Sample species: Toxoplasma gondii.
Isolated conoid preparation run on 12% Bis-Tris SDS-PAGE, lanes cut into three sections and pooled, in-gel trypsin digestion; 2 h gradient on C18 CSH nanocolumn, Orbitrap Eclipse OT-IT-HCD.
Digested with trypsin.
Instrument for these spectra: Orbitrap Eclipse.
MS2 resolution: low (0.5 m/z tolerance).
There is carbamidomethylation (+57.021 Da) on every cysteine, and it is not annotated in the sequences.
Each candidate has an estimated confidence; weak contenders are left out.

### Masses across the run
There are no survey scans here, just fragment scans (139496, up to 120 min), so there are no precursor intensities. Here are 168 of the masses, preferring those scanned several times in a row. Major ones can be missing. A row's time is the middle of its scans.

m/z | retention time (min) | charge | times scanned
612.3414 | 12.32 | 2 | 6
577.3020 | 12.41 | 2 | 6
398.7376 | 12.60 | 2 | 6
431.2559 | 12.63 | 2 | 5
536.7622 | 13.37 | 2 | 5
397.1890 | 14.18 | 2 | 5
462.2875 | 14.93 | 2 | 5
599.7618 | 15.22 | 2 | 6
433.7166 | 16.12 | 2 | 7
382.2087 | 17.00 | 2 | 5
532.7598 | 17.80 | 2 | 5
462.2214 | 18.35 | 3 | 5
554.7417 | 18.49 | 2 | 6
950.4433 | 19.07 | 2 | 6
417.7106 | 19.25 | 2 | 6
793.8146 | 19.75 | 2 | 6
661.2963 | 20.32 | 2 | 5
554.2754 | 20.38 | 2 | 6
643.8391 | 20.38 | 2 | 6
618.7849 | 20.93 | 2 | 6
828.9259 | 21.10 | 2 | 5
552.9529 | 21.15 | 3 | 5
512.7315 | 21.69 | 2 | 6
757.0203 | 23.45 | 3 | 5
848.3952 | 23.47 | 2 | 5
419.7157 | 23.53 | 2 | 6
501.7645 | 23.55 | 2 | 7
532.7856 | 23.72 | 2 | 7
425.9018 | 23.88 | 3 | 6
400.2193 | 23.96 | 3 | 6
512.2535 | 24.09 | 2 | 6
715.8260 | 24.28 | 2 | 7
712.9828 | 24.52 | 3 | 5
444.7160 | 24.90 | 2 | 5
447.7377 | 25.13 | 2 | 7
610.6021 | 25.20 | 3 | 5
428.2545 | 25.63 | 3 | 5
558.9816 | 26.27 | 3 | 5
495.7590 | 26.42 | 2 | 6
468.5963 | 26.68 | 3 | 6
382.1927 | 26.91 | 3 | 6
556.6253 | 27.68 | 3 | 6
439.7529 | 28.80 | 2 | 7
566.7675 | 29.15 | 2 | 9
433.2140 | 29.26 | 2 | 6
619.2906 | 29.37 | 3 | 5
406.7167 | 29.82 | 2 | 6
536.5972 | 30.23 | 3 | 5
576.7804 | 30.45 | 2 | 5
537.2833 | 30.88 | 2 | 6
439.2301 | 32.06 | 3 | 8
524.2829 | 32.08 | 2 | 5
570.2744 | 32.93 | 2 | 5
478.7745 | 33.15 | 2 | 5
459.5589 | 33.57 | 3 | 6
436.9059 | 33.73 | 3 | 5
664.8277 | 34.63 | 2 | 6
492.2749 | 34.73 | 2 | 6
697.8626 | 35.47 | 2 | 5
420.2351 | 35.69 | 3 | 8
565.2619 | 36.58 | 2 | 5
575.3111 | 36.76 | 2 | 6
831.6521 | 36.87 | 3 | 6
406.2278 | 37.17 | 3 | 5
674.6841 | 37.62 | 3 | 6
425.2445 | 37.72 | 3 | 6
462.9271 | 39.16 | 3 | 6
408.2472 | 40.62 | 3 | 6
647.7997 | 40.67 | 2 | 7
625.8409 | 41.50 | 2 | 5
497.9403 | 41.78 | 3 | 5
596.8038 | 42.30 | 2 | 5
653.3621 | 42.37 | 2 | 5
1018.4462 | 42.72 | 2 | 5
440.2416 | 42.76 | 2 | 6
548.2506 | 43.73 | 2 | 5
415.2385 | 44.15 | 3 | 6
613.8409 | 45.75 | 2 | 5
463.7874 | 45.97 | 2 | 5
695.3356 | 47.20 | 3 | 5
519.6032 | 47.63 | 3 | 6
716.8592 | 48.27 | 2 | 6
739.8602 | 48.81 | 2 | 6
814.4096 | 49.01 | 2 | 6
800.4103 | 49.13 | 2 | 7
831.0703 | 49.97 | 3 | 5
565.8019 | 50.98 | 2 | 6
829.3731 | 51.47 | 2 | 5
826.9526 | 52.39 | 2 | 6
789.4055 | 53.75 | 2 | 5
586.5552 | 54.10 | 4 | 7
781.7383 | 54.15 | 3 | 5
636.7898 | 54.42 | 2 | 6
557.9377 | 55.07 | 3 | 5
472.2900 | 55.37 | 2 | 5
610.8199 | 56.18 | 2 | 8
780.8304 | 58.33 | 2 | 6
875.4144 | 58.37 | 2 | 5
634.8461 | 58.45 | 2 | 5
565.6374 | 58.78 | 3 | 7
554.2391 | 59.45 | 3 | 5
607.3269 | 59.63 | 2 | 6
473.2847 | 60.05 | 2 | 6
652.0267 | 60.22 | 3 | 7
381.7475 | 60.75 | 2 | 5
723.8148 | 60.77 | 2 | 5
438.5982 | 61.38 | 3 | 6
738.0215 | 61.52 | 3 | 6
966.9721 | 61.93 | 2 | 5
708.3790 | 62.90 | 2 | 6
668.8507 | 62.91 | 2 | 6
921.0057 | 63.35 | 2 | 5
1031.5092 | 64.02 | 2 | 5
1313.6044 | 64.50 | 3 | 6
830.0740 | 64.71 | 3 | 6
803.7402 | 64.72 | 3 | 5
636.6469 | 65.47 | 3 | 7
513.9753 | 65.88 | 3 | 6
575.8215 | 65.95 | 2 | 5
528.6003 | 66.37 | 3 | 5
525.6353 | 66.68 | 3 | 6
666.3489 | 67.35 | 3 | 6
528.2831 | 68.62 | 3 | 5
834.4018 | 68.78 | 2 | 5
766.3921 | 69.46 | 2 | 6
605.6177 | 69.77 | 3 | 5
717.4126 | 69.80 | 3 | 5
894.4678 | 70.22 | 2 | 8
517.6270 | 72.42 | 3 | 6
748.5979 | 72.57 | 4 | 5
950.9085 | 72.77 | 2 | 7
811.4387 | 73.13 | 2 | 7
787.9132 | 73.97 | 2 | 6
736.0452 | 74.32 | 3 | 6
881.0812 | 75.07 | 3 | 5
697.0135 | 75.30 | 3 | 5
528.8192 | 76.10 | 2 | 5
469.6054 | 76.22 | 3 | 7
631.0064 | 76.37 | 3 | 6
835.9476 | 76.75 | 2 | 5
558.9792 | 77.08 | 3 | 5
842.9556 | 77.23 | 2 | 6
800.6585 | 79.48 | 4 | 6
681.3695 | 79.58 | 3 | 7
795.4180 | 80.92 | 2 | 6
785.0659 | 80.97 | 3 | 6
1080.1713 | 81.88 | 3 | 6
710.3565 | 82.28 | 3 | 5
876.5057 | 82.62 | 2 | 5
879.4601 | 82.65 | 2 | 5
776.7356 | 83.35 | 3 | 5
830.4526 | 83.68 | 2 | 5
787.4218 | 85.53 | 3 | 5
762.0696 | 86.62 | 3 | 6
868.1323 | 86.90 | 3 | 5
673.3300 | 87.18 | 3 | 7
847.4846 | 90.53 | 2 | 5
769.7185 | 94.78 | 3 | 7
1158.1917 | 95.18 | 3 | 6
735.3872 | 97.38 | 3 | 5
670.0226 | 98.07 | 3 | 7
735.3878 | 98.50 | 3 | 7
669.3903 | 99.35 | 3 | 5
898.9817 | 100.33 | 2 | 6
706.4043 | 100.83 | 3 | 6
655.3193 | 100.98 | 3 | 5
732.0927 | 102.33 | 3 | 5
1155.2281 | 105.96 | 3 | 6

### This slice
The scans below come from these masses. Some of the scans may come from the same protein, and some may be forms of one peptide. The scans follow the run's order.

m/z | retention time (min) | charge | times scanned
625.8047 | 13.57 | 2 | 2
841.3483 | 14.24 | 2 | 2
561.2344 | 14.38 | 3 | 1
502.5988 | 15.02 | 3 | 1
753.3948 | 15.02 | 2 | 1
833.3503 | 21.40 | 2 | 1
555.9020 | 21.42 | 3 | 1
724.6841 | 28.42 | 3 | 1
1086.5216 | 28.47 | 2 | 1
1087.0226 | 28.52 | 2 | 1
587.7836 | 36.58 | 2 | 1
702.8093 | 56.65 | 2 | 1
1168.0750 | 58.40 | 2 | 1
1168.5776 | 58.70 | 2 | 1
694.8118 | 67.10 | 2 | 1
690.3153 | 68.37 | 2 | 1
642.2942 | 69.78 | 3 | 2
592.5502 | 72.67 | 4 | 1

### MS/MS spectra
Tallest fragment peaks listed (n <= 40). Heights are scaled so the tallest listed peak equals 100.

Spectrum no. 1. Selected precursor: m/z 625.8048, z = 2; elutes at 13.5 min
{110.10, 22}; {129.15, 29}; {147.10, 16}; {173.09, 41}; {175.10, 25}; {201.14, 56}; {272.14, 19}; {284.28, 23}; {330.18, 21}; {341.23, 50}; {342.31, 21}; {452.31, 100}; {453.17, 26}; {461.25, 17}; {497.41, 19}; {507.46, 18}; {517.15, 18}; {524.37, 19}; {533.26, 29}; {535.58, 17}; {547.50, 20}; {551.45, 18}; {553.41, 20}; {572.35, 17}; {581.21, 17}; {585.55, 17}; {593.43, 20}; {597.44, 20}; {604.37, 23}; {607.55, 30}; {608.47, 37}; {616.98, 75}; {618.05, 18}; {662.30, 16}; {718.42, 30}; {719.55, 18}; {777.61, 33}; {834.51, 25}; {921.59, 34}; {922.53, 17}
Shortlist: {"AEESGPEVPAHK": "99%"}
From: Apical complex lysine methyltransferase (TGME49_216080, A0A125YQK8)
Peak assignments: 110.10: immonium H | 129.15: y1-H2O | 147.10: y1 | 173.09: a2 | 201.14: b2 | 284.28: y2 | 330.18: b3 | 452.31: y4 | 453.17: y4 isotope | 461.25: y9 2+ | 551.45: y5 | 616.98: parent-H2O 2+ | 777.61: y7 | 834.51: y8 | 921.59: y9 | 922.53: y9 isotope

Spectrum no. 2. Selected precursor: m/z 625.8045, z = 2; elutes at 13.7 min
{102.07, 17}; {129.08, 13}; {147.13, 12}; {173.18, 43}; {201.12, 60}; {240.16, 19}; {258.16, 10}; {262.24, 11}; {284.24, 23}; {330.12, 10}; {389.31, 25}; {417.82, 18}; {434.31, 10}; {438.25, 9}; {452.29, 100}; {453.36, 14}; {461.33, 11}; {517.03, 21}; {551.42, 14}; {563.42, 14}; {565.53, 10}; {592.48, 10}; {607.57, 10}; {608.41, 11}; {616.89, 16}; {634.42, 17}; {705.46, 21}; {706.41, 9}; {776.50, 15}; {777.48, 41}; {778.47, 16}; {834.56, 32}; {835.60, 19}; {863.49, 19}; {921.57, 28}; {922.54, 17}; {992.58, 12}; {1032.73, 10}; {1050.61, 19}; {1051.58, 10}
Same precursor as scan 1 and at about the same time. Shared peaks include scan 1's y1, y2, y4, y5, y7, y8, y9 and y9 2+.
Shortlist: {"AEESGPEVPAHK": "99%"}
From: Apical complex lysine methyltransferase (TGME49_216080, A0A125YQK8)
Peak assignments: 129.08: y1-H2O | 147.13: y1 | 173.18: a2 | 201.12: b2 | 284.24: y2 | 330.12: b3 | 389.31: y7 2+ or a4 | 417.82: y8 2+ | 434.31: y4-H2O | 452.29: y4 | 453.36: y4 isotope | 461.33: y9 2+ | 551.42: y5 | 616.89: parent-H2O 2+ | 777.48: y7 | 778.47: y7 isotope | 834.56: y8 | 835.60: y8 isotope | 921.57: y9 | 922.54: y9 isotope | 1050.61: y10 | 1051.58: y10 isotope

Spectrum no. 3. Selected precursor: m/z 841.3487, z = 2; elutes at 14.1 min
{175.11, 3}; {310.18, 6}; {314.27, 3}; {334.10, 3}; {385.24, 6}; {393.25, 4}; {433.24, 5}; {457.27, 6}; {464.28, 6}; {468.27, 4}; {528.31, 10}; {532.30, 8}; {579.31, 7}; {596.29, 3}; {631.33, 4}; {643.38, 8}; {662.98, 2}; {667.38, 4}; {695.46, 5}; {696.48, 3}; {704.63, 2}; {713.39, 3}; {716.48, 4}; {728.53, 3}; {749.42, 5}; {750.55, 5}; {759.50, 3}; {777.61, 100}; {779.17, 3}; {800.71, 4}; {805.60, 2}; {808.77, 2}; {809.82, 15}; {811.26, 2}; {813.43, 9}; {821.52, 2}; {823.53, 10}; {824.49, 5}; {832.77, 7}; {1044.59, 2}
Shortlist: {"DAGNSESASFHQM(ox)ER": "90%"}
From: Apical complex lysine methyltransferase (TGME49_216080, A0A125YQK8)
Peak assignments: 175.11: y1 | 433.24: y3-H2O | 579.31: y4 | 643.38: b7-H2O | 662.98: y11 2+ | 716.48: y5

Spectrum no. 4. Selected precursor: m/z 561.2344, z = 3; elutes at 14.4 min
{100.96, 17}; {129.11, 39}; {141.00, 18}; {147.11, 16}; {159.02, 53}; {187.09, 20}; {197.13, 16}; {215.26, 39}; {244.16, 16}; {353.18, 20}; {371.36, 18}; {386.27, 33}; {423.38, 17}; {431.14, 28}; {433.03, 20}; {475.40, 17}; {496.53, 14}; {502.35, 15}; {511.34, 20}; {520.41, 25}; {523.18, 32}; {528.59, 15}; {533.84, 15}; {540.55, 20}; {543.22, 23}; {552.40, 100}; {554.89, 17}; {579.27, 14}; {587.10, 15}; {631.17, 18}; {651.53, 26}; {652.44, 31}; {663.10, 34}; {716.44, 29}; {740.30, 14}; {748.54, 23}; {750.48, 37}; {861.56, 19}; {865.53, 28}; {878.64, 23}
Same neutral mass as scan 3, in a different charge state and at about the same time. Shared peaks include scan 3's y4, y5 and y11 2+.
Shortlist: {"DAGNSESASFHQM(ox)ER": "99%"}
From: Apical complex lysine methyltransferase (TGME49_216080, A0A125YQK8)
Peak assignments: 159.02: a2 | 187.09: b2 | 244.16: b3 | 502.35: y8-H2O 2+ | 511.34: y8 2+ | 523.18: y14 3+ | 543.22: b11-H2O 2+ | 552.40: b11 2+ | 554.89: y9 2+ | 579.27: y4 | 663.10: y11 2+ | 716.44: y5 | 748.54: y13 2+

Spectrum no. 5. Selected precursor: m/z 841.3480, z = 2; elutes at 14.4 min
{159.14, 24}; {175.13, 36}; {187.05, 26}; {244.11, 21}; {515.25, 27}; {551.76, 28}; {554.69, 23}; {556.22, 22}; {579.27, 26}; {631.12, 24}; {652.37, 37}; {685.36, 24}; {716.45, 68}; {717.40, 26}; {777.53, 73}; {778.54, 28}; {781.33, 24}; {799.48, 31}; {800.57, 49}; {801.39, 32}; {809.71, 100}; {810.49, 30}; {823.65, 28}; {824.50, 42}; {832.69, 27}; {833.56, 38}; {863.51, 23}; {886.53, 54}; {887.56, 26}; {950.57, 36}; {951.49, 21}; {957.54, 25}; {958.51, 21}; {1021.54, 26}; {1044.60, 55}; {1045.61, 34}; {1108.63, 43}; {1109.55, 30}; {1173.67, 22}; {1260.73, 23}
Same neutral mass as scan 4, in a different charge state and at about the same time. Shared peaks include scan 4's b2, b3, y4 and y5.
Shortlist: {"DAGNSESASFHQM(ox)ER": "99%"}
From: Apical complex lysine methyltransferase (TGME49_216080, A0A125YQK8)
Peak assignments: 159.14: a2 | 175.13: y1 | 187.05: b2 | 244.11: b3 | 556.22: b6-H2O | 579.27: y4 | 716.45: y5 | 717.40: y5 isotope | 832.69: parent-H2O 2+ | 863.51: y6 | 950.57: y7 | 951.49: y7 isotope | 1021.54: y8 | 1108.63: y9 | 1109.55: y9 isotope

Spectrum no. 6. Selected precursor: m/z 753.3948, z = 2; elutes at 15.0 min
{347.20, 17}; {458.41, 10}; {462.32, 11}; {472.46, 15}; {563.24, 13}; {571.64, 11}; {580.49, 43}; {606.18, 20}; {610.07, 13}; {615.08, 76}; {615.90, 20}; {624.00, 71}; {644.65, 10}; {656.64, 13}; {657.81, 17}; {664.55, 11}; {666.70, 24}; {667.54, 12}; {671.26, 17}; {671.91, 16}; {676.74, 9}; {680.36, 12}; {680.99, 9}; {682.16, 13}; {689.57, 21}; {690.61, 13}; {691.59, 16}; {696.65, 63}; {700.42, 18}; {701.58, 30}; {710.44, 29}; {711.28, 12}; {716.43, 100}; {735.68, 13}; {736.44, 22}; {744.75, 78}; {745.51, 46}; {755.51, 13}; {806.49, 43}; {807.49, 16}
Shortlist: {"RQHGVLDHTDSIK": "99%"}
From: Apical complex lysine methyltransferase (TGME49_216080, A0A125YQK8)
Peak assignments: 347.20: y3 | 462.32: y4 or b4-NH3 | 563.24: y5 | 580.49: b10 2+ | 624.00: b11 2+ | 691.59: b6 | 700.42: y6 | 744.75: parent-H2O 2+ | 806.49: b7 | 807.49: b7 isotope

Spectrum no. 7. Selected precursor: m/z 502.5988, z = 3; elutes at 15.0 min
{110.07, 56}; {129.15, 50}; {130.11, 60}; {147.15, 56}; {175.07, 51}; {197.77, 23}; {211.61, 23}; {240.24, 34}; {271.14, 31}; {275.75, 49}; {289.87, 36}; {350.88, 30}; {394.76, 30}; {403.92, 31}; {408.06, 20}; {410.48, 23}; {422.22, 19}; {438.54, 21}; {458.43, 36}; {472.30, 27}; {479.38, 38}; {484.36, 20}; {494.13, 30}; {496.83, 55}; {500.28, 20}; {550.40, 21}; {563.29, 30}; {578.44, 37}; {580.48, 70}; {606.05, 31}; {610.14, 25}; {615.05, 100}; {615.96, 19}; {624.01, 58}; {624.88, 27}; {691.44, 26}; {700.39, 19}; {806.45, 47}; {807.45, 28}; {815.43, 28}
The same neutral mass as scan 6, in a different charge state and at about the same time. Shared peaks include scan 6's b6, b7, b10 2+, b11 2+, y5 and y6.
Shortlist: {"RQHGVLDHTDSIK": "99%"}
From: Apical complex lysine methyltransferase (TGME49_216080, A0A125YQK8)
Peak assignments: 110.07: immonium H | 129.15: a1 or y1-H2O | 147.15: y1 | 211.61: b3 2+ | 240.24: b4 2+ | 289.87: b5 2+ | 350.88: y6 2+ | 403.92: b7 2+ | 408.06: y11 3+ or y7 2+ | 422.22: b3 | 472.30: b8 2+ | 479.38: b4 | 496.83: parent-H2O 3+ | 550.40: a5 | 563.29: y5 | 578.44: b5 | 580.48: b10 2+ | 624.01: b11 2+ | 691.44: b6 | 700.39: y6 | 806.45: b7 | 807.45: b7 isotope | 815.43: y7

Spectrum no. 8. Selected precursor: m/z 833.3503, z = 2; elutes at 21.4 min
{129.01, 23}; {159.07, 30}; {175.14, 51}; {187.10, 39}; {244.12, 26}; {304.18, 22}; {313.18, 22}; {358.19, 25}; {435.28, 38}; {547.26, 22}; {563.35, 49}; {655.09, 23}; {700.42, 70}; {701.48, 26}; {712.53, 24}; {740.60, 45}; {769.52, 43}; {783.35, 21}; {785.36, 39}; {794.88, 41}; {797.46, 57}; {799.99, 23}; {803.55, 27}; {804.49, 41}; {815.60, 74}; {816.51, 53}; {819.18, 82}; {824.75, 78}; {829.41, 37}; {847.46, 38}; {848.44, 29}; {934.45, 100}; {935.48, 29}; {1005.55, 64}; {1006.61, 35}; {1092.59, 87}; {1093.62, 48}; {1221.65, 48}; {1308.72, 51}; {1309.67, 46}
Relative to scan 4, the neutral mass is about 16.00 Da lighter. Shared peaks include that scan's b2 and b3. Moved by the same mass, divided by the ion's charge: that scan's y4 to 563.35, y5 to 700.42, y11 2+ to 655.09, y13 2+ to 740.60.
Shortlist: {"DAGNSESASFHQMER": "99%"}
From: Apical complex lysine methyltransferase (TGME49_216080, A0A125YQK8)
Peak assignments: 159.07: a2 | 175.14: y1 | 187.10: b2 | 244.12: b3 | 304.18: y2 | 358.19: b4 | 435.28: y3 | 563.35: y4 | 655.09: y11 2+ | 700.42: y5 | 701.48: y5 isotope | 740.60: y13 2+ | 824.75: parent-H2O 2+ | 847.46: y6 | 934.45: y7 | 935.48: y7 isotope | 1005.55: y8 | 1006.61: y8 isotope | 1092.59: y9 | 1093.62: y9 isotope | 1221.65: y10 | 1308.72: y11 | 1309.67: y11 isotope

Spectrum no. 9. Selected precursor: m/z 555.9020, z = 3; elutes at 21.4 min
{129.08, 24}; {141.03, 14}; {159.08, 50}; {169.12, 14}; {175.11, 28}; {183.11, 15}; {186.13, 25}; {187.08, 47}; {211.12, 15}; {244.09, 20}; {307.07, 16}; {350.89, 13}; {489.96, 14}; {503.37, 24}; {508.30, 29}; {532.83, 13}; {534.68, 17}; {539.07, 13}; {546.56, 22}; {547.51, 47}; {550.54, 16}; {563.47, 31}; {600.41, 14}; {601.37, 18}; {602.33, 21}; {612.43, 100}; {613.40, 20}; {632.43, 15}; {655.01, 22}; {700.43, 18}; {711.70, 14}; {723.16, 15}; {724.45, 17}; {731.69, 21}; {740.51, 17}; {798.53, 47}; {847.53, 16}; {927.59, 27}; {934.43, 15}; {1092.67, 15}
Same neutral mass as scan 8, at another charge and at about the same time. Recurring here: that scan's y1, y4, y5, y6, y7, y9, y11 2+ and y13 2+.
Shortlist: {"DAGNSESASFHQMER": "99%"}
From: Apical complex lysine methyltransferase (TGME49_216080, A0A125YQK8)
Peak assignments: 159.08: a2 | 169.12: b2-H2O | 175.11: y1 | 187.08: b2 | 244.09: b3 | 350.89: y5 2+ | 503.37: y8 2+ | 563.47: y4 | 602.33: y10-H2O 2+ | 655.01: y11 2+ | 700.43: y5 | 711.70: y12 2+ | 740.51: y13 2+ | 847.53: y6 | 934.43: y7 | 1092.67: y9

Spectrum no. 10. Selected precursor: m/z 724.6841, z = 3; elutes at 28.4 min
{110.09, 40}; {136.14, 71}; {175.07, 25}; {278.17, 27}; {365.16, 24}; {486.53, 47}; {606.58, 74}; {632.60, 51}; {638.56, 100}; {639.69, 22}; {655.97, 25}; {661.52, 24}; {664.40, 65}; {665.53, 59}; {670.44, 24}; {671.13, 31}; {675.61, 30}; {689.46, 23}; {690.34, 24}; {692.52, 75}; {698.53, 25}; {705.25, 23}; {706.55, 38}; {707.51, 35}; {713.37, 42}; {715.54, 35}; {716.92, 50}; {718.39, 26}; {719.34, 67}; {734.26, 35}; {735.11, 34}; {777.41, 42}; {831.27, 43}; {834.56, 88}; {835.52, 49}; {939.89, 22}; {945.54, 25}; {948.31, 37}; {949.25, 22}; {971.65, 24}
Shortlist: {"YNSFGHHTEQHGLVLYNR": "99%"}
From: Apical complex lysine methyltransferase (TGME49_216080, A0A125YQK8)
Peak assignments: 110.09: immonium H | 136.14: immonium Y | 175.07: y1 | 278.17: b2 | 365.16: b3 | 486.53: y8 2+ | 632.60: y16 3+ | 664.40: y5 | 689.46: b12-H2O 2+ | 698.53: b12 2+ | 734.26: y12 2+ | 777.41: y6 | 831.27: y14 2+ | 834.56: y7 | 835.52: y7 isotope | 948.31: y16 2+ | 971.65: y8

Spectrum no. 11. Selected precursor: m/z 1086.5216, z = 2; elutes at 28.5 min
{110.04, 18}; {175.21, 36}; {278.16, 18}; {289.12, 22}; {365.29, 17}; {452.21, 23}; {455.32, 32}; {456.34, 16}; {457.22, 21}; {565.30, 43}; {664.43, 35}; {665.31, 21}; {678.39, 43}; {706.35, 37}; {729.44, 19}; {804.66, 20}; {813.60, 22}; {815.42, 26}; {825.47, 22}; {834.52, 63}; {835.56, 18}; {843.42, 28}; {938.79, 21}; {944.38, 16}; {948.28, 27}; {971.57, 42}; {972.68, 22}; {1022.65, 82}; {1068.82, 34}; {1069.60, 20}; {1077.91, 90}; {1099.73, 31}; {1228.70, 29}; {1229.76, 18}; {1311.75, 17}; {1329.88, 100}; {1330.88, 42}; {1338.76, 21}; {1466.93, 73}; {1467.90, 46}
The same neutral mass as scan 10, at another charge and at about the same time. The peaks in common include scan 10's b2, b3, y1, y5, y7, y8 and y16 2+.
Shortlist: {"YNSFGHHTEQHGLVLYNR": "99%"}
From: Apical complex lysine methyltransferase (TGME49_216080, A0A125YQK8)
Peak assignments: 110.04: immonium H | 175.21: y1 | 278.16: b2 | 289.12: y2 | 365.29: b3 | 452.21: y3 | 565.30: y4 | 664.43: y5 | 678.39: a6 | 706.35: b6 | 804.66: b14 2+ | 815.42: a7 | 825.47: b7-H2O | 834.52: y7 | 835.56: y7 isotope | 843.42: b7 | 944.38: b8 | 948.28: y16 2+ | 971.57: y8 | 972.68: y8 isotope | 1077.91: parent-H2O 2+ | 1099.73: y9 | 1228.70: y10 | 1229.76: y10 isotope | 1311.75: y11-H2O | 1329.88: y11 | 1330.88: y11 isotope | 1338.76: b11 | 1466.93: y12 | 1467.90: y12 isotope

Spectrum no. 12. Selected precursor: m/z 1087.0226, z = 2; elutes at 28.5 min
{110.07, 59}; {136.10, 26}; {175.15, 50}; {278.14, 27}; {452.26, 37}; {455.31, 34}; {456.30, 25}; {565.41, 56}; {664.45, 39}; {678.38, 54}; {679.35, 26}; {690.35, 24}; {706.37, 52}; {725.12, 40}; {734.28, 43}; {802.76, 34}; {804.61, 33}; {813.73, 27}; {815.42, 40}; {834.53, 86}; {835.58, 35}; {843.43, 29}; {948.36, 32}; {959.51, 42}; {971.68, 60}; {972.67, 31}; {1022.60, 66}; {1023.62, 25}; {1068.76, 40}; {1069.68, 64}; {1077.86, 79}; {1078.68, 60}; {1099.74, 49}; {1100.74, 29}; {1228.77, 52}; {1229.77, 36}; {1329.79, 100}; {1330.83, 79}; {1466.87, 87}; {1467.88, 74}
Shortlist: {"YNSFGHHTEQHGLVLYNR at M+1": "98%"}
From: Apical complex lysine methyltransferase (TGME49_216080, A0A125YQK8)
Peak assignments: 110.07: immonium H | 175.15: y1 | 278.14: b2 | 452.26: y3 | 565.41: y4 | 664.45: y5 | 678.38: a6 | 706.37: b6 | 734.28: y12 2+ | 802.76: y13 2+ | 804.61: b14 2+ | 815.42: a7 | 834.53: y7 | 835.58: y7 isotope | 843.43: b7 | 948.36: y16 2+ | 971.68: y8 | 972.67: y8 isotope | 1077.86: parent-H2O 2+ | 1099.74: y9 | 1100.74: y9 isotope | 1228.77: y10 | 1229.77: y10 isotope | 1329.79: y11 | 1330.83: y11 isotope | 1466.87: y12 | 1467.88: y12 isotope

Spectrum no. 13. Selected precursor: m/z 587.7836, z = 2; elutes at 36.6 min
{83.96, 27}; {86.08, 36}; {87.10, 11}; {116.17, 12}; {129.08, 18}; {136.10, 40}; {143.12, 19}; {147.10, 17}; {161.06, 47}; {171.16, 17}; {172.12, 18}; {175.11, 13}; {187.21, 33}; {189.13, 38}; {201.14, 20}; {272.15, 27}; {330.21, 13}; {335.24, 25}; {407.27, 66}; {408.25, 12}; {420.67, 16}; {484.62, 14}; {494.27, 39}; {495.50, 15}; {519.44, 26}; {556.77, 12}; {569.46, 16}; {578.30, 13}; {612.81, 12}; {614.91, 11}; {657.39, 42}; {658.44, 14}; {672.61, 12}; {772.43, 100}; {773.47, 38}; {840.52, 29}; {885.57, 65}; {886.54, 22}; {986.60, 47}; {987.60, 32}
Shortlist: {"TSTLDYSPYK": "99%"}
From: Apical complex lysine methyltransferase (TGME49_216080, A0A125YQK8)
Peak assignments: 86.08: immonium L/I | 129.08: y1-H2O | 136.10: immonium Y | 147.10: y1 | 161.06: a2 | 171.16: b2-H2O | 172.12: b2-NH3 | 189.13: b2 | 272.15: b3-H2O | 407.27: y3 | 408.25: y3 isotope | 494.27: y4 | 657.39: y5 | 658.44: y5 isotope | 772.43: y6 | 773.47: y6 isotope | 885.57: y7 | 886.54: y7 isotope | 986.60: y8 | 987.60: y8 isotope

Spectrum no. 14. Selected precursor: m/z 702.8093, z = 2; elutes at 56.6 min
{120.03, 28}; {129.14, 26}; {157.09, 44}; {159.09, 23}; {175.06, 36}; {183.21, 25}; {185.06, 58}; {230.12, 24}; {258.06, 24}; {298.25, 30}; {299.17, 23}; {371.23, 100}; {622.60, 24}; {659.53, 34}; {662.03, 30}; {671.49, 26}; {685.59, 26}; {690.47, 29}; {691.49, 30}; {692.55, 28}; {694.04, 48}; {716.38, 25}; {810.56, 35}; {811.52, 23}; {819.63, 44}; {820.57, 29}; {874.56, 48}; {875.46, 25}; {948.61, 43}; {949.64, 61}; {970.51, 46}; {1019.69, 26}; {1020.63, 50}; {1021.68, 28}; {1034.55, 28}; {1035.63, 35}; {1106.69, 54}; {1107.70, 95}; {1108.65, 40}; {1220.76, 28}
Shortlist: {"CPLCGTGAM(ox)FFK": "99%"}
From: Apical complex lysine methyltransferase (TGME49_216080, A0A125YQK8)
Peak assignments: 120.03: immonium F | 129.14: y1-H2O | 230.12: a2 | 258.06: b2 | 371.23: b3 | 659.53: y5 | 671.49: b6-H2O | 694.04: parent-H2O 2+ | 716.38: y6 | 874.56: y8 | 875.46: y8 isotope | 1034.55: y9

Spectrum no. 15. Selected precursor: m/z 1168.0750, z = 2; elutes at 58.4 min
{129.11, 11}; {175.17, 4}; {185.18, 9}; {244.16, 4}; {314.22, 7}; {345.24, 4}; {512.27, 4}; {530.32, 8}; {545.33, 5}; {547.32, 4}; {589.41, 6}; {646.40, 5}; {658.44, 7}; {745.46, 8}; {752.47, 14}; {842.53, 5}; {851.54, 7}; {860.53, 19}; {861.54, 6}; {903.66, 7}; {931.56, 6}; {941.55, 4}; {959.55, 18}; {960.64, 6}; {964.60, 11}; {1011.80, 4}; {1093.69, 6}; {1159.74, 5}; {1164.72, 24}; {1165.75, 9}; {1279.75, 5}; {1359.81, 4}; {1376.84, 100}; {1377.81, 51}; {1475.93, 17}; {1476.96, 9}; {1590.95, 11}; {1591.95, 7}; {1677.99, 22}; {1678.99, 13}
Shortlist: {"LAETDKSDVPDAELVYNQATR": "99%"}
From: Apical complex lysine methyltransferase (TGME49_216080, A0A125YQK8)
Peak assignments: 175.17: y1 | 185.18: b2 | 314.22: b3 | 512.27: b5-H2O | 530.32: b5 | 589.41: y5 | 658.44: b6 | 745.46: b7 | 752.47: y6 | 842.53: b8-H2O | 851.54: y7 | 860.53: b8 | 861.54: b8 isotope | 903.66: y16 2+ | 931.56: a9 | 941.55: b9-H2O | 959.55: b9 | 960.64: b9 isotope | 964.60: y8 | 1011.80: y18 2+ | 1093.69: y9 | 1164.72: y10 | 1165.75: y10 isotope | 1279.75: y11 | 1359.81: y12-NH3 | 1376.84: y12 | 1377.81: y12 isotope | 1475.93: y13 | 1476.96: y13 isotope | 1590.95: y14 | 1591.95: y14 isotope | 1677.99: y15 | 1678.99: y15 isotope

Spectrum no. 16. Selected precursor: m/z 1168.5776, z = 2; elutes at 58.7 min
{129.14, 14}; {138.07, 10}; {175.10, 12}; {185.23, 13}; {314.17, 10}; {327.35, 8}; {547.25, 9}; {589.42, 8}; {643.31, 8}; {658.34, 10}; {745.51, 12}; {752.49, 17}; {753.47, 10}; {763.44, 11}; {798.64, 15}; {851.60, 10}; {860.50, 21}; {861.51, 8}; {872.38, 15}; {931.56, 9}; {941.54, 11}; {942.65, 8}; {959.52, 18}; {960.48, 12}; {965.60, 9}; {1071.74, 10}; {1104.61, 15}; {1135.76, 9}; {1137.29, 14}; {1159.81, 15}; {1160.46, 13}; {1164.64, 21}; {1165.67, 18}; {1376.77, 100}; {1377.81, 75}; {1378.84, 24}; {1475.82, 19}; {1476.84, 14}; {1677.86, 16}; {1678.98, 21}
Shortlist: {"LAETDKSDVPDAELVYNQATR at M+1": "99%"}
From: Apical complex lysine methyltransferase (TGME49_216080, A0A125YQK8)
Peak assignments: 175.10: y1 | 185.23: b2 | 314.17: b3 | 589.42: y5 | 658.34: b6 | 745.51: b7 | 752.49: y6 | 753.47: y6 isotope | 851.60: y7 | 860.50: b8 | 861.51: b8 isotope | 931.56: a9 | 941.54: b9-H2O | 959.52: b9 | 960.48: b9 isotope | 1164.64: y10 | 1165.67: y10 isotope | 1376.77: y12 | 1377.81: y12 isotope | 1475.82: y13 | 1476.84: y13 isotope | 1677.86: y15 | 1678.98: y15 isotope

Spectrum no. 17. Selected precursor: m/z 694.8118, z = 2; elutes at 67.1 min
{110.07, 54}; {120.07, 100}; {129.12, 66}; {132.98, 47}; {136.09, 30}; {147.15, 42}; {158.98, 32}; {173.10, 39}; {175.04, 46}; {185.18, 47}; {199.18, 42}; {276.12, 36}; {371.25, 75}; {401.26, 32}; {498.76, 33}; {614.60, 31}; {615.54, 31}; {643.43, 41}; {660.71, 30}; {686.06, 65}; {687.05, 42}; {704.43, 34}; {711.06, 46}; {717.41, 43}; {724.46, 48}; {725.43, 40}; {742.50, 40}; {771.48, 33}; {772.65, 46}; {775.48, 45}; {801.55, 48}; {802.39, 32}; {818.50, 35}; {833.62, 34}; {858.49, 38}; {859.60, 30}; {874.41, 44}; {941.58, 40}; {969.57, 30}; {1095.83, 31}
Against scan 14, the neutral mass is about 16.00 Da lighter. Recurring here: that scan's b3. Shifted by that mass: scan 14's y5 to 643.43, y8 to 858.49.
Shortlist: {"CPLCGTGAMFFK": "99%"}
From: Apical complex lysine methyltransferase (TGME49_216080, A0A125YQK8)
Peak assignments: 120.07: immonium F | 129.12: y1-H2O | 147.15: y1 | 371.25: b3 | 401.26: y7 2+ | 643.43: y5 | 686.06: parent-H2O 2+ | 801.55: y7 | 802.39: y7 isotope | 858.49: y8

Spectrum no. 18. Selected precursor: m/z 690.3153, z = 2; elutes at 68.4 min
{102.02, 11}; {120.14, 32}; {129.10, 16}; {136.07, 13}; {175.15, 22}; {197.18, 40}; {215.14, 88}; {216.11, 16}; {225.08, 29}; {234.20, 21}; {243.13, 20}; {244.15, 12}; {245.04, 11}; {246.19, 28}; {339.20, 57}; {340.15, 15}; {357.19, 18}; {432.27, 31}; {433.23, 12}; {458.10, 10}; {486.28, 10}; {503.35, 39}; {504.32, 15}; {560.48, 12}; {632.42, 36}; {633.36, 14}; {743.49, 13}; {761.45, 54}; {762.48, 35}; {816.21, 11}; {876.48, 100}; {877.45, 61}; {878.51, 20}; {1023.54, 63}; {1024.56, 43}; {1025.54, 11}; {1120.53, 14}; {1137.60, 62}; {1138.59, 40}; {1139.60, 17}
Shortlist: {"ELNFDEEAWAR": "99%"}
From: Apical complex lysine methyltransferase (TGME49_216080, A0A125YQK8)
Peak assignments: 102.02: a1 | 120.14: immonium F | 175.15: y1 | 215.14: a2 | 225.08: b2-H2O | 243.13: b2 | 246.19: y2 | 339.20: b3-H2O | 357.19: b3 | 432.27: y3 | 433.23: y3 isotope | 486.28: b4-H2O or y4-NH3 | 503.35: y4 | 504.32: b4 | 560.48: y9-H2O 2+ | 632.42: y5 | 633.36: y5 isotope | 743.49: y6-H2O | 761.45: y6 | 876.48: y7 | 1023.54: y8 | 1024.56: y8 isotope | 1120.53: y9-NH3 | 1137.60: y9 | 1138.59: y9 isotope

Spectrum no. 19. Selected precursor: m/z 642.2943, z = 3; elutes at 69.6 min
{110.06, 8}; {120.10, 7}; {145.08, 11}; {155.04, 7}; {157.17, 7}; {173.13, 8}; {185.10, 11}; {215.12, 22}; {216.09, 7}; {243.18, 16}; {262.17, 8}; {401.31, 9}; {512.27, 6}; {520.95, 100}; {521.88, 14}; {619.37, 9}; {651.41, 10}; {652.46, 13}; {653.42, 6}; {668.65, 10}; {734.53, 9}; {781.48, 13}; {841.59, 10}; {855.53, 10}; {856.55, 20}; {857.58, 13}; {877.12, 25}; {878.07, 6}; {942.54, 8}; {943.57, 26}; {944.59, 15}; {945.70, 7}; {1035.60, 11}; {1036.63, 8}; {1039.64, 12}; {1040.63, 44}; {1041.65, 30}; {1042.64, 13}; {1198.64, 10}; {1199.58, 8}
Shortlist: {"ATACWHYGEDDAFILR": "99%"}
From: Apical complex lysine methyltransferase (TGME49_216080, A0A125YQK8)
Peak assignments: 110.06: immonium H | 120.10: immonium F | 145.08: a2 or y2 2+ | 155.04: b2-H2O | 157.17: y1-H2O | 173.13: b2 | 401.31: y3 | 619.37: y5 | 668.65: y11 2+ | 734.53: y6 | 841.59: y13 2+ | 877.12: y14 2+ | 1035.60: y9 | 1036.63: y9 isotope | 1198.64: y10 | 1199.58: y10 isotope

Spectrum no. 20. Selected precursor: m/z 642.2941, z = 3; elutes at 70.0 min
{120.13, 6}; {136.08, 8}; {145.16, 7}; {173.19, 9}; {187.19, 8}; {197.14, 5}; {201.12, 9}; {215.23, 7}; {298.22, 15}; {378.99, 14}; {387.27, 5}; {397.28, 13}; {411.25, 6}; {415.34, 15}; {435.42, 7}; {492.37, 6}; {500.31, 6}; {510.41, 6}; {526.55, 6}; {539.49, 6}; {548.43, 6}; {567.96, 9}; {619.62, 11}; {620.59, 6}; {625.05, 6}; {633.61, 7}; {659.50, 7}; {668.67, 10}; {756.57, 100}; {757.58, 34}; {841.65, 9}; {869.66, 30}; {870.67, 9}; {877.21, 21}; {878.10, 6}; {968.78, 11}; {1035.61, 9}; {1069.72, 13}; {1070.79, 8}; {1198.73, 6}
The same precursor as scan 19 and at about the same time. The peaks in common include scan 19's b2, y5, y9, y10, y11 2+, y13 2+ and y14 2+.
Shortlist: {"ATACWHYGEDDAFILR": "99%"}
From: Apical complex lysine methyltransferase (TGME49_216080, A0A125YQK8)
Peak assignments: 120.13: immonium F | 136.08: immonium Y | 145.16: a2 | 173.19: b2 | 201.12: y3 2+ | 548.43: y4 | 619.62: y5 | 659.50: y11-H2O 2+ | 668.67: y11 2+ | 841.65: y13 2+ | 877.21: y14 2+ | 1035.61: y9 | 1198.73: y10

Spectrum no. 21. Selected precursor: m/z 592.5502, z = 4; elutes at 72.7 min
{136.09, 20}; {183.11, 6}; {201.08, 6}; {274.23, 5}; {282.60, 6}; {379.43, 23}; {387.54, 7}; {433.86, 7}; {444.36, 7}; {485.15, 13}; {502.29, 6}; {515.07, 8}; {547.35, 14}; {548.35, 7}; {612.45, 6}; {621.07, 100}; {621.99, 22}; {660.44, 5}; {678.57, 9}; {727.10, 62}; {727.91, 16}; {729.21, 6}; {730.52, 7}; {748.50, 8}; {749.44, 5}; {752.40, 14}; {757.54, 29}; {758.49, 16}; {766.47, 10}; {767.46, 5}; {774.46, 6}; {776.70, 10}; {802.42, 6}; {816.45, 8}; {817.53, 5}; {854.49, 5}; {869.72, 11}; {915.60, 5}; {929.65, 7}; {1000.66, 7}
Shortlist: {"ICLDKWVPDPDRAPSDDVLR": "99%"}
From: Apical complex lysine methyltransferase (TGME49_216080, A0A125YQK8)
Peak assignments: 274.23: b2 | 485.15: y13 3+ | 515.07: y9 2+ | 621.07: y11 2+ | 678.57: y12 2+ | 727.10: y13 2+ | 748.50: b12 2+ | 752.40: y19 3+ | 776.70: y14 2+ | 816.45: b6 | 817.53: b6 isotope | 869.72: y15 2+ | 915.60: b7

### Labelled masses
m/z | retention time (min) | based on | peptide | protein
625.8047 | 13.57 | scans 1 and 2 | AEESGPEVPAHK | Apical complex lysine methyltransferase (A0A125YQK8)
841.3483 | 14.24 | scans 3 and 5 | DAGNSESASFHQM(ox)ER | Apical complex lysine methyltransferase (A0A125YQK8)
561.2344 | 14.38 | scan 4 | DAGNSESASFHQM(ox)ER | Apical complex lysine methyltransferase (A0A125YQK8)
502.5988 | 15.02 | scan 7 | RQHGVLDHTDSIK | Apical complex lysine methyltransferase (A0A125YQK8)
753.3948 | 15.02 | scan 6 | RQHGVLDHTDSIK | Apical complex lysine methyltransferase (A0A125YQK8)
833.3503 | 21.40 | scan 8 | DAGNSESASFHQMER | Apical complex lysine methyltransferase (A0A125YQK8)
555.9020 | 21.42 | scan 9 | DAGNSESASFHQMER | Apical complex lysine methyltransferase (A0A125YQK8)
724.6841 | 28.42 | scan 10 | YNSFGHHTEQHGLVLYNR | Apical complex lysine methyltransferase (A0A125YQK8)
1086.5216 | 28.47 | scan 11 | YNSFGHHTEQHGLVLYNR | Apical complex lysine methyltransferase (A0A125YQK8)
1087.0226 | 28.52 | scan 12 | YNSFGHHTEQHGLVLYNR at M+1 | Apical complex lysine methyltransferase (A0A125YQK8)
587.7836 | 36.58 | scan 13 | TSTLDYSPYK | Apical complex lysine methyltransferase (A0A125YQK8)
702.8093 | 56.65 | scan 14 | CPLCGTGAM(ox)FFK | Apical complex lysine methyltransferase (A0A125YQK8)
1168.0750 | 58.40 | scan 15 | LAETDKSDVPDAELVYNQATR | Apical complex lysine methyltransferase (A0A125YQK8)
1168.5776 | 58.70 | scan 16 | LAETDKSDVPDAELVYNQATR at M+1 | Apical complex lysine methyltransferase (A0A125YQK8)
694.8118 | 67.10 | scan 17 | CPLCGTGAMFFK | Apical complex lysine methyltransferase (A0A125YQK8)
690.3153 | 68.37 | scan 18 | ELNFDEEAWAR | Apical complex lysine methyltransferase (A0A125YQK8)
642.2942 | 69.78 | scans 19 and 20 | ATACWHYGEDDAFILR | Apical complex lysine methyltransferase (A0A125YQK8)
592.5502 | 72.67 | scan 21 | ICLDKWVPDPDRAPSDDVLR | Apical complex lysine methyltransferase (A0A125YQK8)

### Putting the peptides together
- Scans 1, 2, 3, 4, 5, 6, 7, 8, 9, 10, 11, 12, 13, 14, 15, 16, 17, 18, 19, 20 and 21: 10 peptides of Apical complex lysine methyltransferase (TGME49_216080, A0A125YQK8). These scans cover residues 47-59, 62-82, 382-401, 424-441, 451-466, 522-533, 570-590, 611-625 and 655-666 of its 709 residues.